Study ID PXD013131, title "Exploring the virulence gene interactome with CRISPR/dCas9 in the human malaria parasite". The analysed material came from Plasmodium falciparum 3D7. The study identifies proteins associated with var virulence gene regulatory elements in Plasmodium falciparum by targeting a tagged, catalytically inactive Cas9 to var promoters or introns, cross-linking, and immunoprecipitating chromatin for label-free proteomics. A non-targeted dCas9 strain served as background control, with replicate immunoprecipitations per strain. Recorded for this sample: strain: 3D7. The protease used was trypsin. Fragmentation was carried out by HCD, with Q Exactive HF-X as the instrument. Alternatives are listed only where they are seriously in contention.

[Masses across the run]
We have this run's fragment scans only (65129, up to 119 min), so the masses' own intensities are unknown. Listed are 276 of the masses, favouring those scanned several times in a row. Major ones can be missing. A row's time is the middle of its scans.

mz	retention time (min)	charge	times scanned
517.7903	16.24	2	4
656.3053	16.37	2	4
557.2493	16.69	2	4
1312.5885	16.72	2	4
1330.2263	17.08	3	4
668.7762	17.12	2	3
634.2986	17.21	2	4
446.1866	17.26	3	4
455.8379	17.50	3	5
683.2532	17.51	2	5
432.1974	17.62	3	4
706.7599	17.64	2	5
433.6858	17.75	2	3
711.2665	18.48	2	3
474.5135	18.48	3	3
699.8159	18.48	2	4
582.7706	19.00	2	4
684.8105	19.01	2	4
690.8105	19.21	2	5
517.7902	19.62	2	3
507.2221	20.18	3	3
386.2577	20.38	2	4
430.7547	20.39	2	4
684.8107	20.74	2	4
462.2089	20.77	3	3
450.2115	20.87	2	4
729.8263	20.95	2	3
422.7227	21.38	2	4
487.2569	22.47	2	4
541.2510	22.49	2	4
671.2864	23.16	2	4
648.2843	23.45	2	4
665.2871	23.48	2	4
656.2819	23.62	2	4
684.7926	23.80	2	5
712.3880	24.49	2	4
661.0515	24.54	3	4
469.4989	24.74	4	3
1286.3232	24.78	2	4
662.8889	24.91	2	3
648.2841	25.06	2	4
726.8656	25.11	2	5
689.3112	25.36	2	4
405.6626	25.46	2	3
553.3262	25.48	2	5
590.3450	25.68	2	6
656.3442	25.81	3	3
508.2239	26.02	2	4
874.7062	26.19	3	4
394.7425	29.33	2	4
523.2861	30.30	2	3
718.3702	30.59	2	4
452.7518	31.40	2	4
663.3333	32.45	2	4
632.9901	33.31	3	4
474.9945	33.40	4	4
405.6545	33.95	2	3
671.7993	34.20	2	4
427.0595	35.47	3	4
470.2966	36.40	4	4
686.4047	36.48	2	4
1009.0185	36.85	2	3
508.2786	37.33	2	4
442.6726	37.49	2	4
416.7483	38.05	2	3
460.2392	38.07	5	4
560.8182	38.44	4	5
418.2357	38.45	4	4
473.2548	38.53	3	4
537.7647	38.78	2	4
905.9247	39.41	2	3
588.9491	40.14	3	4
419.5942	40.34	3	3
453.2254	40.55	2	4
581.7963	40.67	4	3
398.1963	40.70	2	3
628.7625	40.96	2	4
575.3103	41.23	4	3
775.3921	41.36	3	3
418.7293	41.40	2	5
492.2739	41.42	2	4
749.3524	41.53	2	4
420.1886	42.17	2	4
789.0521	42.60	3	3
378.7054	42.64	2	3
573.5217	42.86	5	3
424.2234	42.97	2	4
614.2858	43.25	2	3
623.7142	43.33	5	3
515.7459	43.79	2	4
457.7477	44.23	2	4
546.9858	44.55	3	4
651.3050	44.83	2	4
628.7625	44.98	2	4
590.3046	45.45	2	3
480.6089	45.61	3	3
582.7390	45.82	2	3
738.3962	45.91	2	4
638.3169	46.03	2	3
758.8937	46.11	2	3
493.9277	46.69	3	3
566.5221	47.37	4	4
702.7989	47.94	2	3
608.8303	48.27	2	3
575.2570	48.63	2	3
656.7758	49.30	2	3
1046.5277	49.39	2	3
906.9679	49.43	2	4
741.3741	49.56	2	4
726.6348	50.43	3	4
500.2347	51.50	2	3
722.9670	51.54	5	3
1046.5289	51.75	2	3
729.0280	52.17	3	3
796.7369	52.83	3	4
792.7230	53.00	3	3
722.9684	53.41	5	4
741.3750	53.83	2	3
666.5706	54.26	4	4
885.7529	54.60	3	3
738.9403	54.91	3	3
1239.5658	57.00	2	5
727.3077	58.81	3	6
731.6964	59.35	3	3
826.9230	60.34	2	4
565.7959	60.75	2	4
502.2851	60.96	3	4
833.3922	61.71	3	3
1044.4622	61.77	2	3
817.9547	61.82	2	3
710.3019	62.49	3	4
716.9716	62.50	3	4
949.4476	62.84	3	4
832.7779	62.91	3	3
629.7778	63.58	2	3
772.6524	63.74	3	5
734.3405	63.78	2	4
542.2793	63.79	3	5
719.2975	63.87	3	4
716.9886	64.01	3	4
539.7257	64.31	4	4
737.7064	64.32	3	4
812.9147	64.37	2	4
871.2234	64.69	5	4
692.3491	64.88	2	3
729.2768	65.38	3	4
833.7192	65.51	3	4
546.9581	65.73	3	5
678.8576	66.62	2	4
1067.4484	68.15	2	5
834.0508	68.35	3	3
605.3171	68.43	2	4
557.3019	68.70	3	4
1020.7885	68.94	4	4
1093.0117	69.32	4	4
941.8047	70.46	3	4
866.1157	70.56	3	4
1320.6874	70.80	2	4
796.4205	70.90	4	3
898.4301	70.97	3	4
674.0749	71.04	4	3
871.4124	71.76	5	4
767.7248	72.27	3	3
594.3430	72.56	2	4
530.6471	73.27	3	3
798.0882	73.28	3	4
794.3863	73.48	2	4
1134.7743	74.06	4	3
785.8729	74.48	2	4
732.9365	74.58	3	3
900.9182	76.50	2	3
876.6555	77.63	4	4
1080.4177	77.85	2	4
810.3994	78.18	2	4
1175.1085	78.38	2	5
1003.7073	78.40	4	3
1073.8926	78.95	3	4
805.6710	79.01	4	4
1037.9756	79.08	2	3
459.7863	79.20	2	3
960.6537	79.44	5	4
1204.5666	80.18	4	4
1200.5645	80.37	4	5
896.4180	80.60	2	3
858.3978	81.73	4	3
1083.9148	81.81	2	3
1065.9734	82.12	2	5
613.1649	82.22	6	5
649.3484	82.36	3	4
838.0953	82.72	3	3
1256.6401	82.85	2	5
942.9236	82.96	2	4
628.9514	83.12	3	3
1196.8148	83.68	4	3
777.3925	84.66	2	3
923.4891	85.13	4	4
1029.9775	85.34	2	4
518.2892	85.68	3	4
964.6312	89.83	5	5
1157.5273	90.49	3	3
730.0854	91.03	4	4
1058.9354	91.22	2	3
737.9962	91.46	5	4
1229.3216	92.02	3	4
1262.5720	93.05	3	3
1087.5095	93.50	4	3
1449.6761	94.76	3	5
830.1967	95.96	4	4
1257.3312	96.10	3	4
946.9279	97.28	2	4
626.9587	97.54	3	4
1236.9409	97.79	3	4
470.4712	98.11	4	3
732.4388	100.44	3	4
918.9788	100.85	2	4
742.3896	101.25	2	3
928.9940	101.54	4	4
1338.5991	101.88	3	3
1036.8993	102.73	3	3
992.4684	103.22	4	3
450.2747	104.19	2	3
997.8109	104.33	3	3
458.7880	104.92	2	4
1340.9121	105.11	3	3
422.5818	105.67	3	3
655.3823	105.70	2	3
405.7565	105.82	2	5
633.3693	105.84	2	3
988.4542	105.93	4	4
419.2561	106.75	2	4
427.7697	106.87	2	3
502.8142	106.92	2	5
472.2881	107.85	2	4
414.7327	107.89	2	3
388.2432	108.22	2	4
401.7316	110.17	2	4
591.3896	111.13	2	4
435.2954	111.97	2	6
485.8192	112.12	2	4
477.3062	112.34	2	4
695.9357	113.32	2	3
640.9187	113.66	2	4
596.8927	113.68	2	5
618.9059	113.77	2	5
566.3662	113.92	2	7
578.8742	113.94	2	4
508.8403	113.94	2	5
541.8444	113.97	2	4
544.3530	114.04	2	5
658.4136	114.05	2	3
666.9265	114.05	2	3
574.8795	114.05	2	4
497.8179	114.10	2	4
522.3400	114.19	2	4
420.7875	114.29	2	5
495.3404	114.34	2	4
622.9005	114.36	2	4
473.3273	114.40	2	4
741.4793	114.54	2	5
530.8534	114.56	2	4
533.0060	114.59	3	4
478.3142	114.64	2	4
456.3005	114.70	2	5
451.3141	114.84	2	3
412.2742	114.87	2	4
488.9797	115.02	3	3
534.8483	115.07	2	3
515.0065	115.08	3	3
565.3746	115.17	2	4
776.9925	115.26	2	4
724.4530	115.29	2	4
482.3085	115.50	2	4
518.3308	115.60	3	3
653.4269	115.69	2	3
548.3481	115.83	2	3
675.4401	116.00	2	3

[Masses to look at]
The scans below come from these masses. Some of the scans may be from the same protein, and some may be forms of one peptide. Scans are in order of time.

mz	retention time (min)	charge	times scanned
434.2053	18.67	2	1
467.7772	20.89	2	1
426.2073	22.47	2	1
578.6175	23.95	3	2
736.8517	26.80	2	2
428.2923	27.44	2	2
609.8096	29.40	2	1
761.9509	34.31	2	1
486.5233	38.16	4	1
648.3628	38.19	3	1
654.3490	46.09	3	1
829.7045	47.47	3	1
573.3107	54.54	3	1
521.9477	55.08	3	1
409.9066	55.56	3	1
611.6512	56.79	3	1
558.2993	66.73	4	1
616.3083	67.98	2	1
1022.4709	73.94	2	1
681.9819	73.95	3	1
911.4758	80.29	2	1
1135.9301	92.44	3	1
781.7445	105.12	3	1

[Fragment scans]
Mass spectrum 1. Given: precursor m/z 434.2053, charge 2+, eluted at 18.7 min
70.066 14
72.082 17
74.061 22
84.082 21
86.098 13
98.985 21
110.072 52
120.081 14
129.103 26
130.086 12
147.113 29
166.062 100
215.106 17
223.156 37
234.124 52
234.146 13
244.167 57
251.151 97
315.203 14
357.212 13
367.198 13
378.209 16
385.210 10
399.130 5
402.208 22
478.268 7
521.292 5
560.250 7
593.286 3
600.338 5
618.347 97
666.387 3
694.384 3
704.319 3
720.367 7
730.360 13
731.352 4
Fragment annotation: {"y(1)": 147.113, "y(2)": 244.167, "y(3)": 315.203, "y(4)": 478.268, "y(7)": 720.367, "y(1)-H2O": 129.103, "y(1)-NH3": 130.086, "b(6)-CH4SO": 560.250, "precursor-CH4SO^2": 402.208, "immonium P": 70.066, "immonium K-NH3": 84.082}
Proposed peptide: M[Oxidation]GGQYAPK
Confidence in the match: very high, 99%
Other possibilities: none
Source protein: 40S ribosomal protein S4 (PF3D7_1105400, Q8IIU8)

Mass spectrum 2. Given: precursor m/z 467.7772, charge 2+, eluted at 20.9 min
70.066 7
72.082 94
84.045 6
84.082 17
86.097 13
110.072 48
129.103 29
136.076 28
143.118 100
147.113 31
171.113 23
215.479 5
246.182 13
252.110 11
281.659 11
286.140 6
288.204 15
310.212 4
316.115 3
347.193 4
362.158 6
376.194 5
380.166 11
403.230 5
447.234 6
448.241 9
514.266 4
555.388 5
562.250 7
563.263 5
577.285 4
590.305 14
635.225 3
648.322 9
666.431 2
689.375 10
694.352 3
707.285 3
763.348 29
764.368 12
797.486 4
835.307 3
Fragment annotation: {"y(1)": 147.113, "y(2)": 246.182, "y(5)": 555.388, "y(7)": 797.486, "b(2)": 252.110, "b(3)": 380.166, "b(5)": 590.305, "b(6)": 689.375, "y(1)-H2O": 129.103, "b(3)-H2O": 362.158, "int PIV": 310.212, "immonium P": 70.066, "immonium V": 72.082, "immonium Q-NH3": 84.045, "immonium K-NH3": 84.082, "immonium L/I": 86.097, "immonium H": 110.072}
Proposed peptide: HNQPIVVK
Confidence in the match: very high, 99%
Other possibilities: none
Source protein: 60S ribosomal protein L27a, putative (PF3D7_0618300, C6KT23)
Probable co-eluting peptide: AVDAETAEK [z=2] - b(2) 171.113, b(3) 286.140, y(3) 347.193, y(4) 448.241, y(5) 577.285, y(6) 648.322, y(7) 763.348

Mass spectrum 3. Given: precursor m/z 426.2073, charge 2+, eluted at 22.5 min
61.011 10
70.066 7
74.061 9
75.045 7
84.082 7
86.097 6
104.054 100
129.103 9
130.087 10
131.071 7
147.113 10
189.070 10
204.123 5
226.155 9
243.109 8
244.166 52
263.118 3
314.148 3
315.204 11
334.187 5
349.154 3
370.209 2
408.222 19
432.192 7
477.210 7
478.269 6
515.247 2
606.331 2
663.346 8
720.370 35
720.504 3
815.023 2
Relative to scan 1, this peptide measures about 16.00 Da lighter. Recurring here: scan 1's y(1), y(2), y(3), y(4) and y(7).
Fragment annotation: {"y(1)": 147.113, "y(2)": 244.166, "y(3)": 315.204, "y(4)": 478.269, "y(5)": 606.331, "y(6)": 663.346, "y(7)": 720.370, "b(2)": 189.070, "y(1)-H2O": 129.103, "y(1)-NH3": 130.087, "y(2)-H2O": 226.155, "int GGQ": 243.109, "int GQY": 349.154, "immonium P": 70.066, "immonium K-NH3": 84.082, "immonium M": 104.054}
Proposed peptide: MGGQYAPK
Confidence in the match: very high, 99%
Other possibilities: none
Source protein: 40S ribosomal protein S4 (PF3D7_1105400, Q8IIU8)

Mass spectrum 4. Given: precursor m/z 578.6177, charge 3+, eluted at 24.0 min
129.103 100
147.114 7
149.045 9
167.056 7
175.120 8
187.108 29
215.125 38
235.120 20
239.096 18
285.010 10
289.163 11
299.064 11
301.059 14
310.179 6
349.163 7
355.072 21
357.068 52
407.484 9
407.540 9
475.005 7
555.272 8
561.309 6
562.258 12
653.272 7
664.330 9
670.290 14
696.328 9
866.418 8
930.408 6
Fragment annotation: {"y(1)": 175.120, "y(2)": 289.163, "y(4)": 555.272, "y(5)": 670.290, "y(7)": 930.408, "y(11)^2": 696.328, "y(5)-NH3": 653.272, "y(7)-CH4SO": 866.418, "y(11)-CH4SO^2": 664.330, "a(2)": 187.108}
Proposed peptide: DVKPHNIM[Oxidation]IDHENR
Confidence in the match: high, 90%
Other possibilities: none
Source protein: non-specific serine/threonine protein kinase (PF3D7_1108400, Q8IIR9)

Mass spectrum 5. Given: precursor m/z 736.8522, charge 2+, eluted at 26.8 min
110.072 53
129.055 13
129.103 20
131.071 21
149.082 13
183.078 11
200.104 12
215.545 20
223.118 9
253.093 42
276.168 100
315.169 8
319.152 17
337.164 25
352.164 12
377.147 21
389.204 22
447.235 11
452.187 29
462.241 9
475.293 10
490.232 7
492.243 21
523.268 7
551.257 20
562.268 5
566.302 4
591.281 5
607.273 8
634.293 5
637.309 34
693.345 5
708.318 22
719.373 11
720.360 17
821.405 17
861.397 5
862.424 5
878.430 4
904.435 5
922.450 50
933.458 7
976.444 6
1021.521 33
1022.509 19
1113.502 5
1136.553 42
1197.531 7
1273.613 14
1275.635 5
Fragment annotation: {"y(2)": 276.168, "y(4)": 492.243, "y(5)": 607.273, "y(6)": 708.318, "y(7)": 821.405, "y(8)": 922.450, "y(9)": 1021.521, "y(10)": 1136.553, "y(11)": 1273.613, "y(11)^2": 637.309, "b(2)": 200.104, "b(3)": 337.164, "b(4)": 452.187, "b(5)": 551.257, "b(11)": 1197.531, "y(8)-H2O": 904.435, "b(2)-NH3": 183.078, "b(3)-H2O": 319.152, "b(6)-H2O": 634.293, "a(5)": 523.268, "int HD": 253.093, "int HDV": 352.164, "immonium H": 110.072}
Proposed peptide: AQHDVTLTDTDTR
Confidence in the match: very high, 99%
Other possibilities: none
Source protein: RNA-binding protein, putative (PF3D7_1310700, Q8IEK9)

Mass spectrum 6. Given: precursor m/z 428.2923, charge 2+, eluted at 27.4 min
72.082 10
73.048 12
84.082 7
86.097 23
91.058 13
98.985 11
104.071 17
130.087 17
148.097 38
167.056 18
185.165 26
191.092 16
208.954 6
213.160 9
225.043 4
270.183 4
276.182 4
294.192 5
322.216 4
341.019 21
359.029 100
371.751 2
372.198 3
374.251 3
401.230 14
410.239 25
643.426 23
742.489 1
Fragment annotation: {"y(3)": 374.251, "y(6)": 643.426, "y(6)^2": 322.216, "y(7)": 742.489, "y(7)^2": 371.751, "b(2)": 213.160, "b(3)": 270.183, "a(2)": 185.165, "immonium V": 72.082, "immonium K-NH3": 84.082, "immonium L/I": 86.097}
Proposed peptide: LVGIVAKR
Confidence in the match: high, 95%
Other possibilities: none
Source protein: Heat shock protein 70 (PF3D7_1134000, Q8II24)

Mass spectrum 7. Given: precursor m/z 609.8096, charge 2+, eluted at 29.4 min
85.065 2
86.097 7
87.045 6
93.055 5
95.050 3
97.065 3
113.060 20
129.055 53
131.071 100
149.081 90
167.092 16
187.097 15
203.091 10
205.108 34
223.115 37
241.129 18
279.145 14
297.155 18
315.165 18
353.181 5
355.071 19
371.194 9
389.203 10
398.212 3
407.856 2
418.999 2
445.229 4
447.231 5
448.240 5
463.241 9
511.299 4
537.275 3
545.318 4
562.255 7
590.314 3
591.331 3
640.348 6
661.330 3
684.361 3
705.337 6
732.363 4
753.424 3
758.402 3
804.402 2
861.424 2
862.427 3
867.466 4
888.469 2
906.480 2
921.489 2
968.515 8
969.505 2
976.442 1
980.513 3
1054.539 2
Fragment annotation: {"y(3)": 398.212, "y(4)": 511.299, "y(6)": 753.424, "y(7)": 867.466, "y(8)": 968.515, "b(5)-NH3": 562.255, "immonium L/I": 86.097}
Proposed peptide: SYTNIELNHK
Confidence in the match: high, 90%
Other possibilities: none
Source protein: EF-hand calcium-binding domain-containing protein, putative (PF3D7_1025000, Q8IJF4)

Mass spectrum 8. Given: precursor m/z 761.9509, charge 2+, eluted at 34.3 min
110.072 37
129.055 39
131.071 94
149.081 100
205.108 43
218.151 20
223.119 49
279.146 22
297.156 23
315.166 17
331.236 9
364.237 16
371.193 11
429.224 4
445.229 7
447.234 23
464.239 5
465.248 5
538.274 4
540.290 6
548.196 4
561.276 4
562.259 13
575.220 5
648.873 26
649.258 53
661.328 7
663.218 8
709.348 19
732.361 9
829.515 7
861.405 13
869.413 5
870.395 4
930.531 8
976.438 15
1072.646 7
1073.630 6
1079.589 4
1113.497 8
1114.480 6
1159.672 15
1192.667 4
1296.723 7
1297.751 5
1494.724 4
Fragment annotation: {"y(2)": 218.151, "y(3)": 331.236, "y(8)": 829.515, "y(10)": 1072.646, "y(11)": 1159.672, "y(12)": 1296.723, "y(12)^2": 648.873, "b(3)": 364.237, "b(10)": 1079.589, "b(10)^2": 540.290, "b(11)": 1192.667, "immonium H": 110.072}
Proposed peptide: IIHSDKVQASLLAK
Confidence in the match: very high, 99%
Other possibilities: none
Source protein: Large ribosomal subunit protein uL4 (PF3D7_0507100, Q8I431)

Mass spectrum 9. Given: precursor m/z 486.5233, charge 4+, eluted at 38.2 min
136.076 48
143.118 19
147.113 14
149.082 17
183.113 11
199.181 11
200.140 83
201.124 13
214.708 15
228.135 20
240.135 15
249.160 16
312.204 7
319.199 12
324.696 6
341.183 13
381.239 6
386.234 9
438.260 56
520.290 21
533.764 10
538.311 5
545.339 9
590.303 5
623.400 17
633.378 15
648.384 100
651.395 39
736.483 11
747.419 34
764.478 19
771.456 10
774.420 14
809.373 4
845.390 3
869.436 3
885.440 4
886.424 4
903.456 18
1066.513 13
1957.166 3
Fragment annotation: {"y(1)": 147.113, "y(5)": 545.339, "y(7)": 774.420, "y(8)": 903.456, "y(9)": 1066.513, "y(9)^2": 533.764, "y(10)^2": 590.303, "b(5)": 538.311, "b(6)": 651.395, "b(7)": 764.478, "y(8)-H2O": 885.440, "y(8)-NH3": 886.424, "b(6)-H2O": 633.378, "a(6)": 623.400, "a(7)": 736.483, "immonium Y": 136.076}
Proposed peptide: IRNGPLIIYENDNGVKK
Confidence in the match: very high, 99%
Other possibilities: none
Source protein: Large ribosomal subunit protein uL4 (PF3D7_0507100, Q8I431)

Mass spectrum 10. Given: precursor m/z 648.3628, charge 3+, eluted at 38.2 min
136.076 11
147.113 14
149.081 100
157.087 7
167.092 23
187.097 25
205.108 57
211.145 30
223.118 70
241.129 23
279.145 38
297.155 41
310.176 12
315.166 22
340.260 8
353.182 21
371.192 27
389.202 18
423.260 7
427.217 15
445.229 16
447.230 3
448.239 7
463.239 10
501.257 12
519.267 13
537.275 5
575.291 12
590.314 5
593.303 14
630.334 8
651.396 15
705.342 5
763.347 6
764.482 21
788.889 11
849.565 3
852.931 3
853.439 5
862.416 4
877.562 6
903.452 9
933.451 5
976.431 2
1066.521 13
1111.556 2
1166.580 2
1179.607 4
Same neutral mass as scan 9, at another charge and at about the same time. Recurring here: that scan's b(6), b(7), y(1), y(8) and y(9).
Fragment annotation: {"y(1)": 147.113, "y(8)": 903.452, "y(9)": 1066.521, "y(10)": 1179.607, "b(6)": 651.396, "b(7)": 764.482, "b(8)": 877.562, "a(8)": 849.565, "immonium Y": 136.076}
Proposed peptide: IRNGPLIIYENDNGVKK
Confidence in the match: high, 90%
Other possibilities: none
Source protein: Large ribosomal subunit protein uL4 (PF3D7_0507100, Q8I431)

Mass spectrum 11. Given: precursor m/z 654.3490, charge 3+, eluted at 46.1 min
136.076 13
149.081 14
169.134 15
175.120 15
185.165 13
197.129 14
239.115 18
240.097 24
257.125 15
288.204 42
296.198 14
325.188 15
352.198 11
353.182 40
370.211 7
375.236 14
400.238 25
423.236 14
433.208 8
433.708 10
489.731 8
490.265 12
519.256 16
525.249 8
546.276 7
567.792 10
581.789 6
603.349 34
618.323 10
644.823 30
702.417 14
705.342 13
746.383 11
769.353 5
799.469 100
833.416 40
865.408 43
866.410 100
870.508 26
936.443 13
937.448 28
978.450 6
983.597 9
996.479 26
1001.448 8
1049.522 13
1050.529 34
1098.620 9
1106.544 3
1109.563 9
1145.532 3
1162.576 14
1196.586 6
Fragment annotation: {"y(1)": 175.120, "y(3)": 375.236, "y(4)": 490.265, "y(5)": 603.349, "y(6)": 702.417, "y(7)": 799.469, "y(7)^2": 400.238, "y(8)": 870.508, "y(9)": 983.597, "y(10)": 1098.620, "b(8)": 978.450, "b(8)^2": 489.731, "b(9)^2": 546.276, "b(10)": 1162.576, "b(10)^2": 581.789}
Proposed peptide: KEFSENKDIAPVIDVTR
Confidence in the match: very high, 99%
Other possibilities: none
Source protein: 60S ribosomal protein L27a, putative (PF3D7_0618300, C6KT23)

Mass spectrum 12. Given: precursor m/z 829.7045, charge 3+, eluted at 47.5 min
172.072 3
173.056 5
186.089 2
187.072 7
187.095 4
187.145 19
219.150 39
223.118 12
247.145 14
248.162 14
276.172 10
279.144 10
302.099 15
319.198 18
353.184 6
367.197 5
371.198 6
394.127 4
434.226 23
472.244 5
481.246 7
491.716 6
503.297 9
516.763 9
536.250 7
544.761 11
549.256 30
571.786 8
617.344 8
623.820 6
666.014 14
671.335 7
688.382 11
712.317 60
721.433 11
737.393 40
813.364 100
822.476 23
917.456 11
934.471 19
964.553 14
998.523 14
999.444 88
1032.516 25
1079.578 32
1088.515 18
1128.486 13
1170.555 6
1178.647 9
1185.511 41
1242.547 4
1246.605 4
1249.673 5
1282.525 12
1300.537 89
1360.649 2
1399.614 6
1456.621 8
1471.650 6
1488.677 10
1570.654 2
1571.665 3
Fragment annotation: {"y(2)": 248.162, "y(3)": 319.198, "y(4)": 434.226, "y(5)": 549.256, "y(6)": 712.317, "y(7)": 813.364, "y(8)": 999.444, "y(9)": 1128.486, "y(10)": 1185.511, "y(11)": 1300.537, "y(12)": 1399.614, "y(13)": 1456.621, "b(2)": 247.145, "b(4)": 503.297, "b(5)": 617.344, "b(6)": 688.382, "b(8)": 917.456, "b(10)": 1088.515, "b(10)^2": 544.761, "b(14)": 1488.677, "y(8)-NH3^2": 491.716, "y(11)-H2O": 1282.525, "b(10)-NH3^2": 536.250, "b(11)-NH3": 1170.555, "b(14)-NH3": 1471.650, "a(2)": 219.150, "int NG": 172.072, "int DG": 173.056, "int NA": 186.089, "int GE": 187.072, "int FK": 276.172, "int DGE": 302.099, "int YDD": 394.127}
Proposed peptide: VFKQNANDNGVDGEWTYDDATK
Confidence in the match: moderate, 75%
Other possibilities: none

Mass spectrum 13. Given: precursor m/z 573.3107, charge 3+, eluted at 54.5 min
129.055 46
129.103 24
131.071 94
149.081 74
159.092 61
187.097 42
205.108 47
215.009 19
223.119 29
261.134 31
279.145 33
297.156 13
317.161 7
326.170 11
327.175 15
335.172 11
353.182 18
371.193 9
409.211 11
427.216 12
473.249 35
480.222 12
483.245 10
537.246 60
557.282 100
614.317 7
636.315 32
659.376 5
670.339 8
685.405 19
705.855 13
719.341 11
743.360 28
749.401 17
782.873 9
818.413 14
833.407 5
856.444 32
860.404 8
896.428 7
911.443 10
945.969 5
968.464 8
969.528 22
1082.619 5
Fragment annotation: {"y(4)": 480.222, "y(5)": 537.246, "y(6)": 636.315, "y(7)": 749.401, "b(5)": 614.317, "b(6)": 743.360, "b(7)": 856.444, "b(8)": 969.528, "b(9)": 1082.619, "y(5)-CH4SO": 473.249, "y(7)-CH4SO": 685.405, "b(4)-NH3": 483.245}
Proposed peptide: KEEINEIILVGGM[Oxidation]TR
Confidence in the match: very high, 99%
Other possibilities: none
Source protein: Heat shock protein 70 (PF3D7_1134000, Q8II24)

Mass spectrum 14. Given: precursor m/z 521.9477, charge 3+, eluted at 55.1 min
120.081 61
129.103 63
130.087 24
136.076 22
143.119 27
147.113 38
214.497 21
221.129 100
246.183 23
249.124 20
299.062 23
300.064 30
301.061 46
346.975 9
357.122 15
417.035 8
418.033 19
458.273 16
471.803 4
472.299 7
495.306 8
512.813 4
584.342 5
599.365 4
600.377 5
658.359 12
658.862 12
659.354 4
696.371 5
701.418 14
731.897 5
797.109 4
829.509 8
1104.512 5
Fragment annotation: {"y(1)": 147.113, "y(2)": 246.183, "y(6)": 701.418, "y(7)": 829.509, "y(8)^2": 471.803, "y(11)^2": 658.359, "y(12)^2": 731.897, "b(2)": 249.124, "y(1)-H2O": 129.103, "y(1)-NH3": 130.087, "a(2)": 221.129, "immonium F": 120.081, "y(11)^2+i": 658.862}
Proposed peptide: TFEEDLKNEVIVK
Confidence in the match: very high, 98%
Other possibilities: none
Source protein: Essential nuclear protein 1, putative (PF3D7_1109400, Q8IIR2)

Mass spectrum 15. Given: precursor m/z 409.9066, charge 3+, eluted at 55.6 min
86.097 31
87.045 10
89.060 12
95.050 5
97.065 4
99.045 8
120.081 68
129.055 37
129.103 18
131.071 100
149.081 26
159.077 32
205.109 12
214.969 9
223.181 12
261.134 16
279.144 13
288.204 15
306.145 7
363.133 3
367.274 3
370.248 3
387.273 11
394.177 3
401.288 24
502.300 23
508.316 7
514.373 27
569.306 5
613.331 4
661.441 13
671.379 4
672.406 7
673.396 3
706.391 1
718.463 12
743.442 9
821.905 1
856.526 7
Fragment annotation: {"y(2)": 288.204, "y(3)": 387.273, "y(4)": 502.300, "y(6)": 672.406, "y(7)": 743.442, "y(8)": 856.526, "b(7)": 613.331, "y(3)-NH3": 370.248, "a(2)": 159.077, "immonium L/I": 86.097}
Proposed peptide: DAGKIAGLDVLR
Confidence in the match: very high, 99%
Other possibilities: none
Source protein: Heat shock protein 70 (PF3D7_1134000, Q8II24)

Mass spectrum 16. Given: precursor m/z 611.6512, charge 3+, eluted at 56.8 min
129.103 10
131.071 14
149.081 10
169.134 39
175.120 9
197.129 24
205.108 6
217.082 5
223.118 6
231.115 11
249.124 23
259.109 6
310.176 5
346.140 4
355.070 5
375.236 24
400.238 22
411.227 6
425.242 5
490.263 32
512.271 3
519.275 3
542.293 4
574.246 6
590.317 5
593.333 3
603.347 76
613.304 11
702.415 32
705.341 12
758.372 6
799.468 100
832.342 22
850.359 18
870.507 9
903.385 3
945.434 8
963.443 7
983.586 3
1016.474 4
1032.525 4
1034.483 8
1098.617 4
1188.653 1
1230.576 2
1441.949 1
Relative to scan 11, this peptide measures about 128.09 Da lighter. The peaks in common include scan 11's y(4), y(5), y(6), y(7), y(7)^2, y(8), y(9) and y(10). Shifted by that mass: that scan's b(8) to 850.359 (b(7) here), b(10) to 1034.483 (b(9) here).
Fragment annotation: {"y(1)": 175.120, "y(3)": 375.236, "y(4)": 490.263, "y(5)": 603.347, "y(6)": 702.415, "y(7)": 799.468, "y(7)^2": 400.238, "y(8)": 870.507, "y(9)": 983.586, "y(10)": 1098.617, "b(7)": 850.359, "b(8)": 963.443, "b(9)": 1034.483, "b(2)-H2O": 259.109, "b(3)-H2O": 346.140, "b(7)-H2O": 832.342, "b(8)-H2O": 945.434, "b(9)-H2O": 1016.474, "a(2)": 249.124, "int PV-CO": 169.134, "int PV": 197.129, "int SE": 217.082, "int PVID": 425.242}
Proposed peptide: EFSENKDIAPVIDVTR
Confidence in the match: very high, 99%
Other possibilities: none
Source protein: 60S ribosomal protein L27a, putative (PF3D7_0618300, C6KT23)
Probable co-eluting peptide: TLKGETTTEAVDAATAEK [z=3] - y(5) 519.275, y(6) 590.317, y(7) 705.341, b(10) 1032.525

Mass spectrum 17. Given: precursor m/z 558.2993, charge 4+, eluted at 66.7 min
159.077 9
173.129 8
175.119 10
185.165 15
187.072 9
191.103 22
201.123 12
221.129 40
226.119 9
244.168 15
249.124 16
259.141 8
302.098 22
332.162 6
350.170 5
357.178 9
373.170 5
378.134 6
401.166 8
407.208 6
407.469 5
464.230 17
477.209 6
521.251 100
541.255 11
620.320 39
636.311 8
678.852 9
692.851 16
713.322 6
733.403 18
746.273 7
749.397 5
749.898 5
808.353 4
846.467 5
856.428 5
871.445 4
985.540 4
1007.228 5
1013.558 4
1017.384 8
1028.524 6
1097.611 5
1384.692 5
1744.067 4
Fragment annotation: {"y(1)": 175.119, "y(3)": 407.208, "y(4)": 464.230, "y(5)": 521.251, "y(6)": 620.320, "y(7)": 733.403, "b(2)": 187.072, "b(3)": 302.098, "b(4)": 401.166, "b(9)": 1028.524, "b(11)^2": 636.311, "b(12)": 1384.692, "b(12)^2": 692.851, "b(13)^2": 749.397, "y(2)-NH3": 259.141, "y(18)-H2O^2": 1013.558, "b(15)-H2O^2": 846.467, "a(2)": 159.077, "a(4)": 373.170, "int EIN": 357.178, "b(13)^2+i": 749.898}
Proposed peptide: DADVKKEEINEIILVGGMTR
Confidence in the match: very high, 99%
Other possibilities: none
Source protein: Heat shock protein 70 (PF3D7_1134000, Q8II24)

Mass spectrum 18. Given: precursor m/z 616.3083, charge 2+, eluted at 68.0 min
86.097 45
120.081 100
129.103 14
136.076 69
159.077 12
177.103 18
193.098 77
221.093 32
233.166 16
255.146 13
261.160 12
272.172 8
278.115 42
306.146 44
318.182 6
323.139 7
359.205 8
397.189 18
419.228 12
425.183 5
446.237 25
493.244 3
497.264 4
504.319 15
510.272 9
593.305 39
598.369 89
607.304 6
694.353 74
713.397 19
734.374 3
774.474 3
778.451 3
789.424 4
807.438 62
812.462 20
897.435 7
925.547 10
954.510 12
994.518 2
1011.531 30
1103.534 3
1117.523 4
Fragment annotation: {"y(2)": 272.172, "y(3)": 359.205, "y(4)": 446.237, "y(5)": 593.305, "y(6)": 694.353, "y(7)": 807.438, "y(8)": 954.510, "y(9)": 1011.531, "b(2)": 221.093, "b(3)": 278.115, "b(4)": 425.183, "y(2)-NH3": 255.146, "y(7)-H2O": 789.424, "y(9)-H2O^2": 497.264, "a(2)": 193.098, "a(4)": 397.189, "precursor-H2O^2": 607.304, "int FL-CO": 233.166, "int FL": 261.160, "int GFL": 318.182, "int GFLT": 419.228, "immonium L/I": 86.097, "immonium F": 120.081, "immonium Y": 136.076}
Proposed peptide: GYGFLTFSSPR
Confidence in the match: very high, 99%
Other possibilities: none
Source protein: RNA-binding protein musashi, putative (PF3D7_0916700, Q8I2Y5)

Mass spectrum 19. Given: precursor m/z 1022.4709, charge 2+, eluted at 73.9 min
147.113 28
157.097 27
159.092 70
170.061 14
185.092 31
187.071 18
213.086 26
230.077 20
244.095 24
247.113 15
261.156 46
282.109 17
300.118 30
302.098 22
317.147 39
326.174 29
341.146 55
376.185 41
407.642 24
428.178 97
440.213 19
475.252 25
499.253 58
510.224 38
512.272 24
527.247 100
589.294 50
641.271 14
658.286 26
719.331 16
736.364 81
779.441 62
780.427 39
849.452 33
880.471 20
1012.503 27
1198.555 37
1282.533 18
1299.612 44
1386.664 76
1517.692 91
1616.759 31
Fragment annotation: {"y(1)": 147.113, "y(2)": 261.156, "y(3)": 376.185, "y(4)": 475.252, "y(5)": 589.294, "y(6)": 736.364, "y(7)": 849.452, "y(8)": 1012.503, "y(11)": 1299.612, "y(12)": 1386.664, "y(13)": 1517.692, "y(14)": 1616.759, "b(2)": 185.092, "b(3)": 300.118, "b(4)": 428.178, "b(5)": 527.247, "b(6)": 658.286, "y(6)-NH3": 719.331, "b(3)-H2O": 282.109, "b(5)-NH3": 510.224, "a(2)": 157.097, "a(5)": 499.253, "int GE": 187.071, "int PD": 213.086, "int DN": 230.077, "int DQ": 244.095, "int PDQ": 341.146, "int PDQV": 440.213}
Proposed peptide: SPDQVMSTGEYIFNVDNK
Confidence in the match: very high, 99%
Other possibilities: none
Source protein: Uncharacterized protein (PF3D7_1332200, A0A5K1K8U2)

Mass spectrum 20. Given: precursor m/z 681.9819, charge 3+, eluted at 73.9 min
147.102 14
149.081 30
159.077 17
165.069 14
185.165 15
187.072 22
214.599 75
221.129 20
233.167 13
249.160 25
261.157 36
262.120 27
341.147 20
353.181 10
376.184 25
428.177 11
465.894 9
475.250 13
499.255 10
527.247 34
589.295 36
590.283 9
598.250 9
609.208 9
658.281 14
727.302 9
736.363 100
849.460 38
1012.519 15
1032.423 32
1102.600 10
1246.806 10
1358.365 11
The same neutral mass as scan 19, at another charge and at about the same time. Shared peaks include scan 19's b(6), y(2), y(3), y(4), y(5), y(6), y(7) and y(8).
Fragment annotation: {"y(2)": 261.157, "y(3)": 376.184, "y(4)": 475.250, "y(5)": 589.295, "y(6)": 736.363, "y(7)": 849.460, "y(8)": 1012.519, "b(4)": 428.177, "b(5)": 527.247, "b(6)": 658.281, "b(10)": 1032.423, "b(7)-H2O": 727.302, "a(5)": 499.255, "int TG": 159.077, "int GE": 187.072, "int FN": 262.120, "int PDQ": 341.147}
Proposed peptide: SPDQVMSTGEYIFNVDNK
Confidence in the match: very high, 99%
Other possibilities: none
Source protein: Uncharacterized protein (PF3D7_1332200, A0A5K1K8U2)

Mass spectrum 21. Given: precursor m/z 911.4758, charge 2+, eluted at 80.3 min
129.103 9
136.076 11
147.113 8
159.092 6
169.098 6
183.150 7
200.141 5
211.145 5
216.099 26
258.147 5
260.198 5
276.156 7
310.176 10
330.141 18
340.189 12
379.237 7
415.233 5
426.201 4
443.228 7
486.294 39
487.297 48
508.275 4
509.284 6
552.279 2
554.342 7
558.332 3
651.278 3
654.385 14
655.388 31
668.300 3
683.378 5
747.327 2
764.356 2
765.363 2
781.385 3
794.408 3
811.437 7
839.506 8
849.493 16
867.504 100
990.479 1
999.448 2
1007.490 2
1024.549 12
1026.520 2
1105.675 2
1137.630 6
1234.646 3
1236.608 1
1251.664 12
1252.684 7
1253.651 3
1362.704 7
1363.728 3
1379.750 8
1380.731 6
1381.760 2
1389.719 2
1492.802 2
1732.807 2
Fragment annotation: {"y(1)": 147.113, "y(2)": 260.198, "y(5)": 683.378, "y(6)": 811.437, "y(8)": 1024.549, "y(9)": 1137.630, "y(11)": 1379.750, "b(2)": 216.099, "b(3)": 330.141, "b(4)": 443.228, "y(1)-H2O": 129.103, "y(6)-NH3": 794.408, "y(10)-NH3": 1234.646, "y(11)-NH3": 1362.704, "b(4)-NH3": 426.201, "b(6)-NH3": 668.300, "b(7)-NH3": 781.385, "a(4)": 415.233}
Proposed peptide: TNNLQNLNVQEFFIK
Confidence in the match: very high, 99%
Other possibilities: none
Source protein: rRNA-processing protein EBP2, putative (PF3D7_1028300, Q8IJC1)

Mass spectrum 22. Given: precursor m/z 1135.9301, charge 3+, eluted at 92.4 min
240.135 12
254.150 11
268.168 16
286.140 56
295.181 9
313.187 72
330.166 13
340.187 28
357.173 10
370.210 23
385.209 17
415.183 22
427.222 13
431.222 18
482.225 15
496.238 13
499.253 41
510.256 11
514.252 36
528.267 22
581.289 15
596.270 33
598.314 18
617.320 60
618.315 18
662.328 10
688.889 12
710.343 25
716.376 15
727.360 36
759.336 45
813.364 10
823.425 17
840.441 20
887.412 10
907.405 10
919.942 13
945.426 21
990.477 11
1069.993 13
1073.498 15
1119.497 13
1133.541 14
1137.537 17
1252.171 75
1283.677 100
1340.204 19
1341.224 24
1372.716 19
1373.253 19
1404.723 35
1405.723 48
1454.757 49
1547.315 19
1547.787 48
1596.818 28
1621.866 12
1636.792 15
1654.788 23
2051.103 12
Fragment annotation: {"y(5)": 596.270, "y(6)": 759.336, "y(8)": 945.426, "y(9)": 1073.498, "y(22)^2": 1283.677, "y(23)^2": 1340.204, "y(24)^2": 1404.723, "y(27)^2": 1547.315, "y(28)^2": 1596.818, "b(3)": 313.187, "b(4)": 370.210, "b(5)": 499.253, "b(6)": 598.314, "b(7)": 727.360, "b(8)": 840.441, "y(4)-CH4SO": 431.222, "b(3)-H2O": 295.181, "b(5)-NH3": 482.225, "b(6)-NH3": 581.289, "b(7)-NH3": 710.343, "b(8)-NH3": 823.425, "int VGE": 286.140, "int EIP": 340.187, "int VVGE": 385.209, "int GEVE": 415.183}
Proposed peptide: NVVGEVEIPVVFQTPIRNDLIQSVYTNM[Oxidation]SK
Confidence in the match: high, 90%
Other possibilities: none
Source protein: Large ribosomal subunit protein uL4 (PF3D7_0507100, Q8I431)

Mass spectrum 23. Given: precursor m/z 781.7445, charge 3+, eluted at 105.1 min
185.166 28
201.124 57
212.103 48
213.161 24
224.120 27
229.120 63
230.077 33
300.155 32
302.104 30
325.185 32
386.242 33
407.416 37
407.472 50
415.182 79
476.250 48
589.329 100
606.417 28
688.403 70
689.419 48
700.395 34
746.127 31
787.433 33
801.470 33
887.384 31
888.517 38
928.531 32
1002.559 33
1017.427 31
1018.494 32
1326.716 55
Fragment annotation: {"y(4)": 476.250, "y(5)": 589.329, "y(6)": 688.403, "y(7)": 801.470, "y(8)": 888.517, "y(9)": 1002.559, "y(12)": 1326.716, "b(2)": 229.120, "b(3)": 300.155, "b(4)": 415.182, "b(8)-NH3": 887.384, "a(2)": 201.124, "int LV-CO": 185.166, "int PN": 212.103, "int LV": 213.161, "int DN": 230.077, "int NLP": 325.185}
Proposed peptide: IDADIFDNLPNLNSLVLTNNK
Confidence in the match: very high, 99%
Other possibilities: none
Source protein: U2 small nuclear ribonucleoprotein A', putative (PF3D7_1369700, C0H5L8)

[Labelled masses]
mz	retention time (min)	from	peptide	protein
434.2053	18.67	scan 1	M[Oxidation]GGQYAPK	40S ribosomal protein S4 (Q8IIU8)
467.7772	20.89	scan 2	HNQPIVVK	60S ribosomal protein L27a, putative (C6KT23)
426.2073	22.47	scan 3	MGGQYAPK	40S ribosomal protein S4 (Q8IIU8)
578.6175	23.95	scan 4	DVKPHNIM[Oxidation]IDHENR	non-specific serine/threonine protein kinase (Q8IIR9)
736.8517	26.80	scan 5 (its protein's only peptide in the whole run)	AQHDVTLTDTDTR	RNA-binding protein, putative (Q8IEK9) (rests on one peptide)
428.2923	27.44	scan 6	LVGIVAKR	Heat shock protein 70 (Q8II24)
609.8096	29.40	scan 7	SYTNIELNHK	EF-hand calcium-binding domain-containing protein, putative (Q8IJF4)
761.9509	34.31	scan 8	IIHSDKVQASLLAK	Large ribosomal subunit protein uL4 (Q8I431)
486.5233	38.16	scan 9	IRNGPLIIYENDNGVKK	Large ribosomal subunit protein uL4 (Q8I431)
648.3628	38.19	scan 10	IRNGPLIIYENDNGVKK	Large ribosomal subunit protein uL4 (Q8I431)
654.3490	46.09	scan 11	KEFSENKDIAPVIDVTR	60S ribosomal protein L27a, putative (C6KT23)
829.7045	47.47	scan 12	VFKQNANDNGVDGEWTYDDATK (uncertain)	-
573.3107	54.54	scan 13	KEEINEIILVGGM[Oxidation]TR	Heat shock protein 70 (Q8II24)
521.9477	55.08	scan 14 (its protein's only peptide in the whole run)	TFEEDLKNEVIVK	Essential nuclear protein 1, putative (Q8IIR2) (rests on one peptide)
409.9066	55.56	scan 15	DAGKIAGLDVLR	Heat shock protein 70 (Q8II24)
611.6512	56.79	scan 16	EFSENKDIAPVIDVTR	60S ribosomal protein L27a, putative (C6KT23)
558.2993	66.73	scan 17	DADVKKEEINEIILVGGMTR	Heat shock protein 70 (Q8II24)
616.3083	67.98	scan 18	GYGFLTFSSPR	RNA-binding protein musashi, putative (Q8I2Y5)
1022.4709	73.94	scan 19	SPDQVMSTGEYIFNVDNK	Uncharacterized protein (A0A5K1K8U2)
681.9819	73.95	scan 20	SPDQVMSTGEYIFNVDNK	Uncharacterized protein (A0A5K1K8U2)
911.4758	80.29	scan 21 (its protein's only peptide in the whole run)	TNNLQNLNVQEFFIK	rRNA-processing protein EBP2, putative (Q8IJC1) (rests on one peptide)
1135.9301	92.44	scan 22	NVVGEVEIPVVFQTPIRNDLIQSVYTNM[Oxidation]SK	Large ribosomal subunit protein uL4 (Q8I431)
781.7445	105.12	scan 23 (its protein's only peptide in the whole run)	IDADIFDNLPNLNSLVLTNNK	U2 small nuclear ribonucleoprotein A', putative (C0H5L8) (rests on one peptide)

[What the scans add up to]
- Scans 2, 11 and 16: 3 peptides of 60S ribosomal protein L27a, putative (PF3D7_0618300, C6KT23). These scans cover residues 88-104 and 118-125 of its 148 residues.
- Scans 6, 13, 15 and 17: 4 peptides of Heat shock protein 70 (PF3D7_1134000, Q8II24). These scans cover residues 88-95, 195-206 and 360-379 of its 663 residues.
- Scans 8, 9, 10 and 22: 3 peptides of Large ribosomal subunit protein uL4 (PF3D7_0507100, Q8I431). These scans cover residues 17-46, 203-219 and 292-305 of its 411 residues.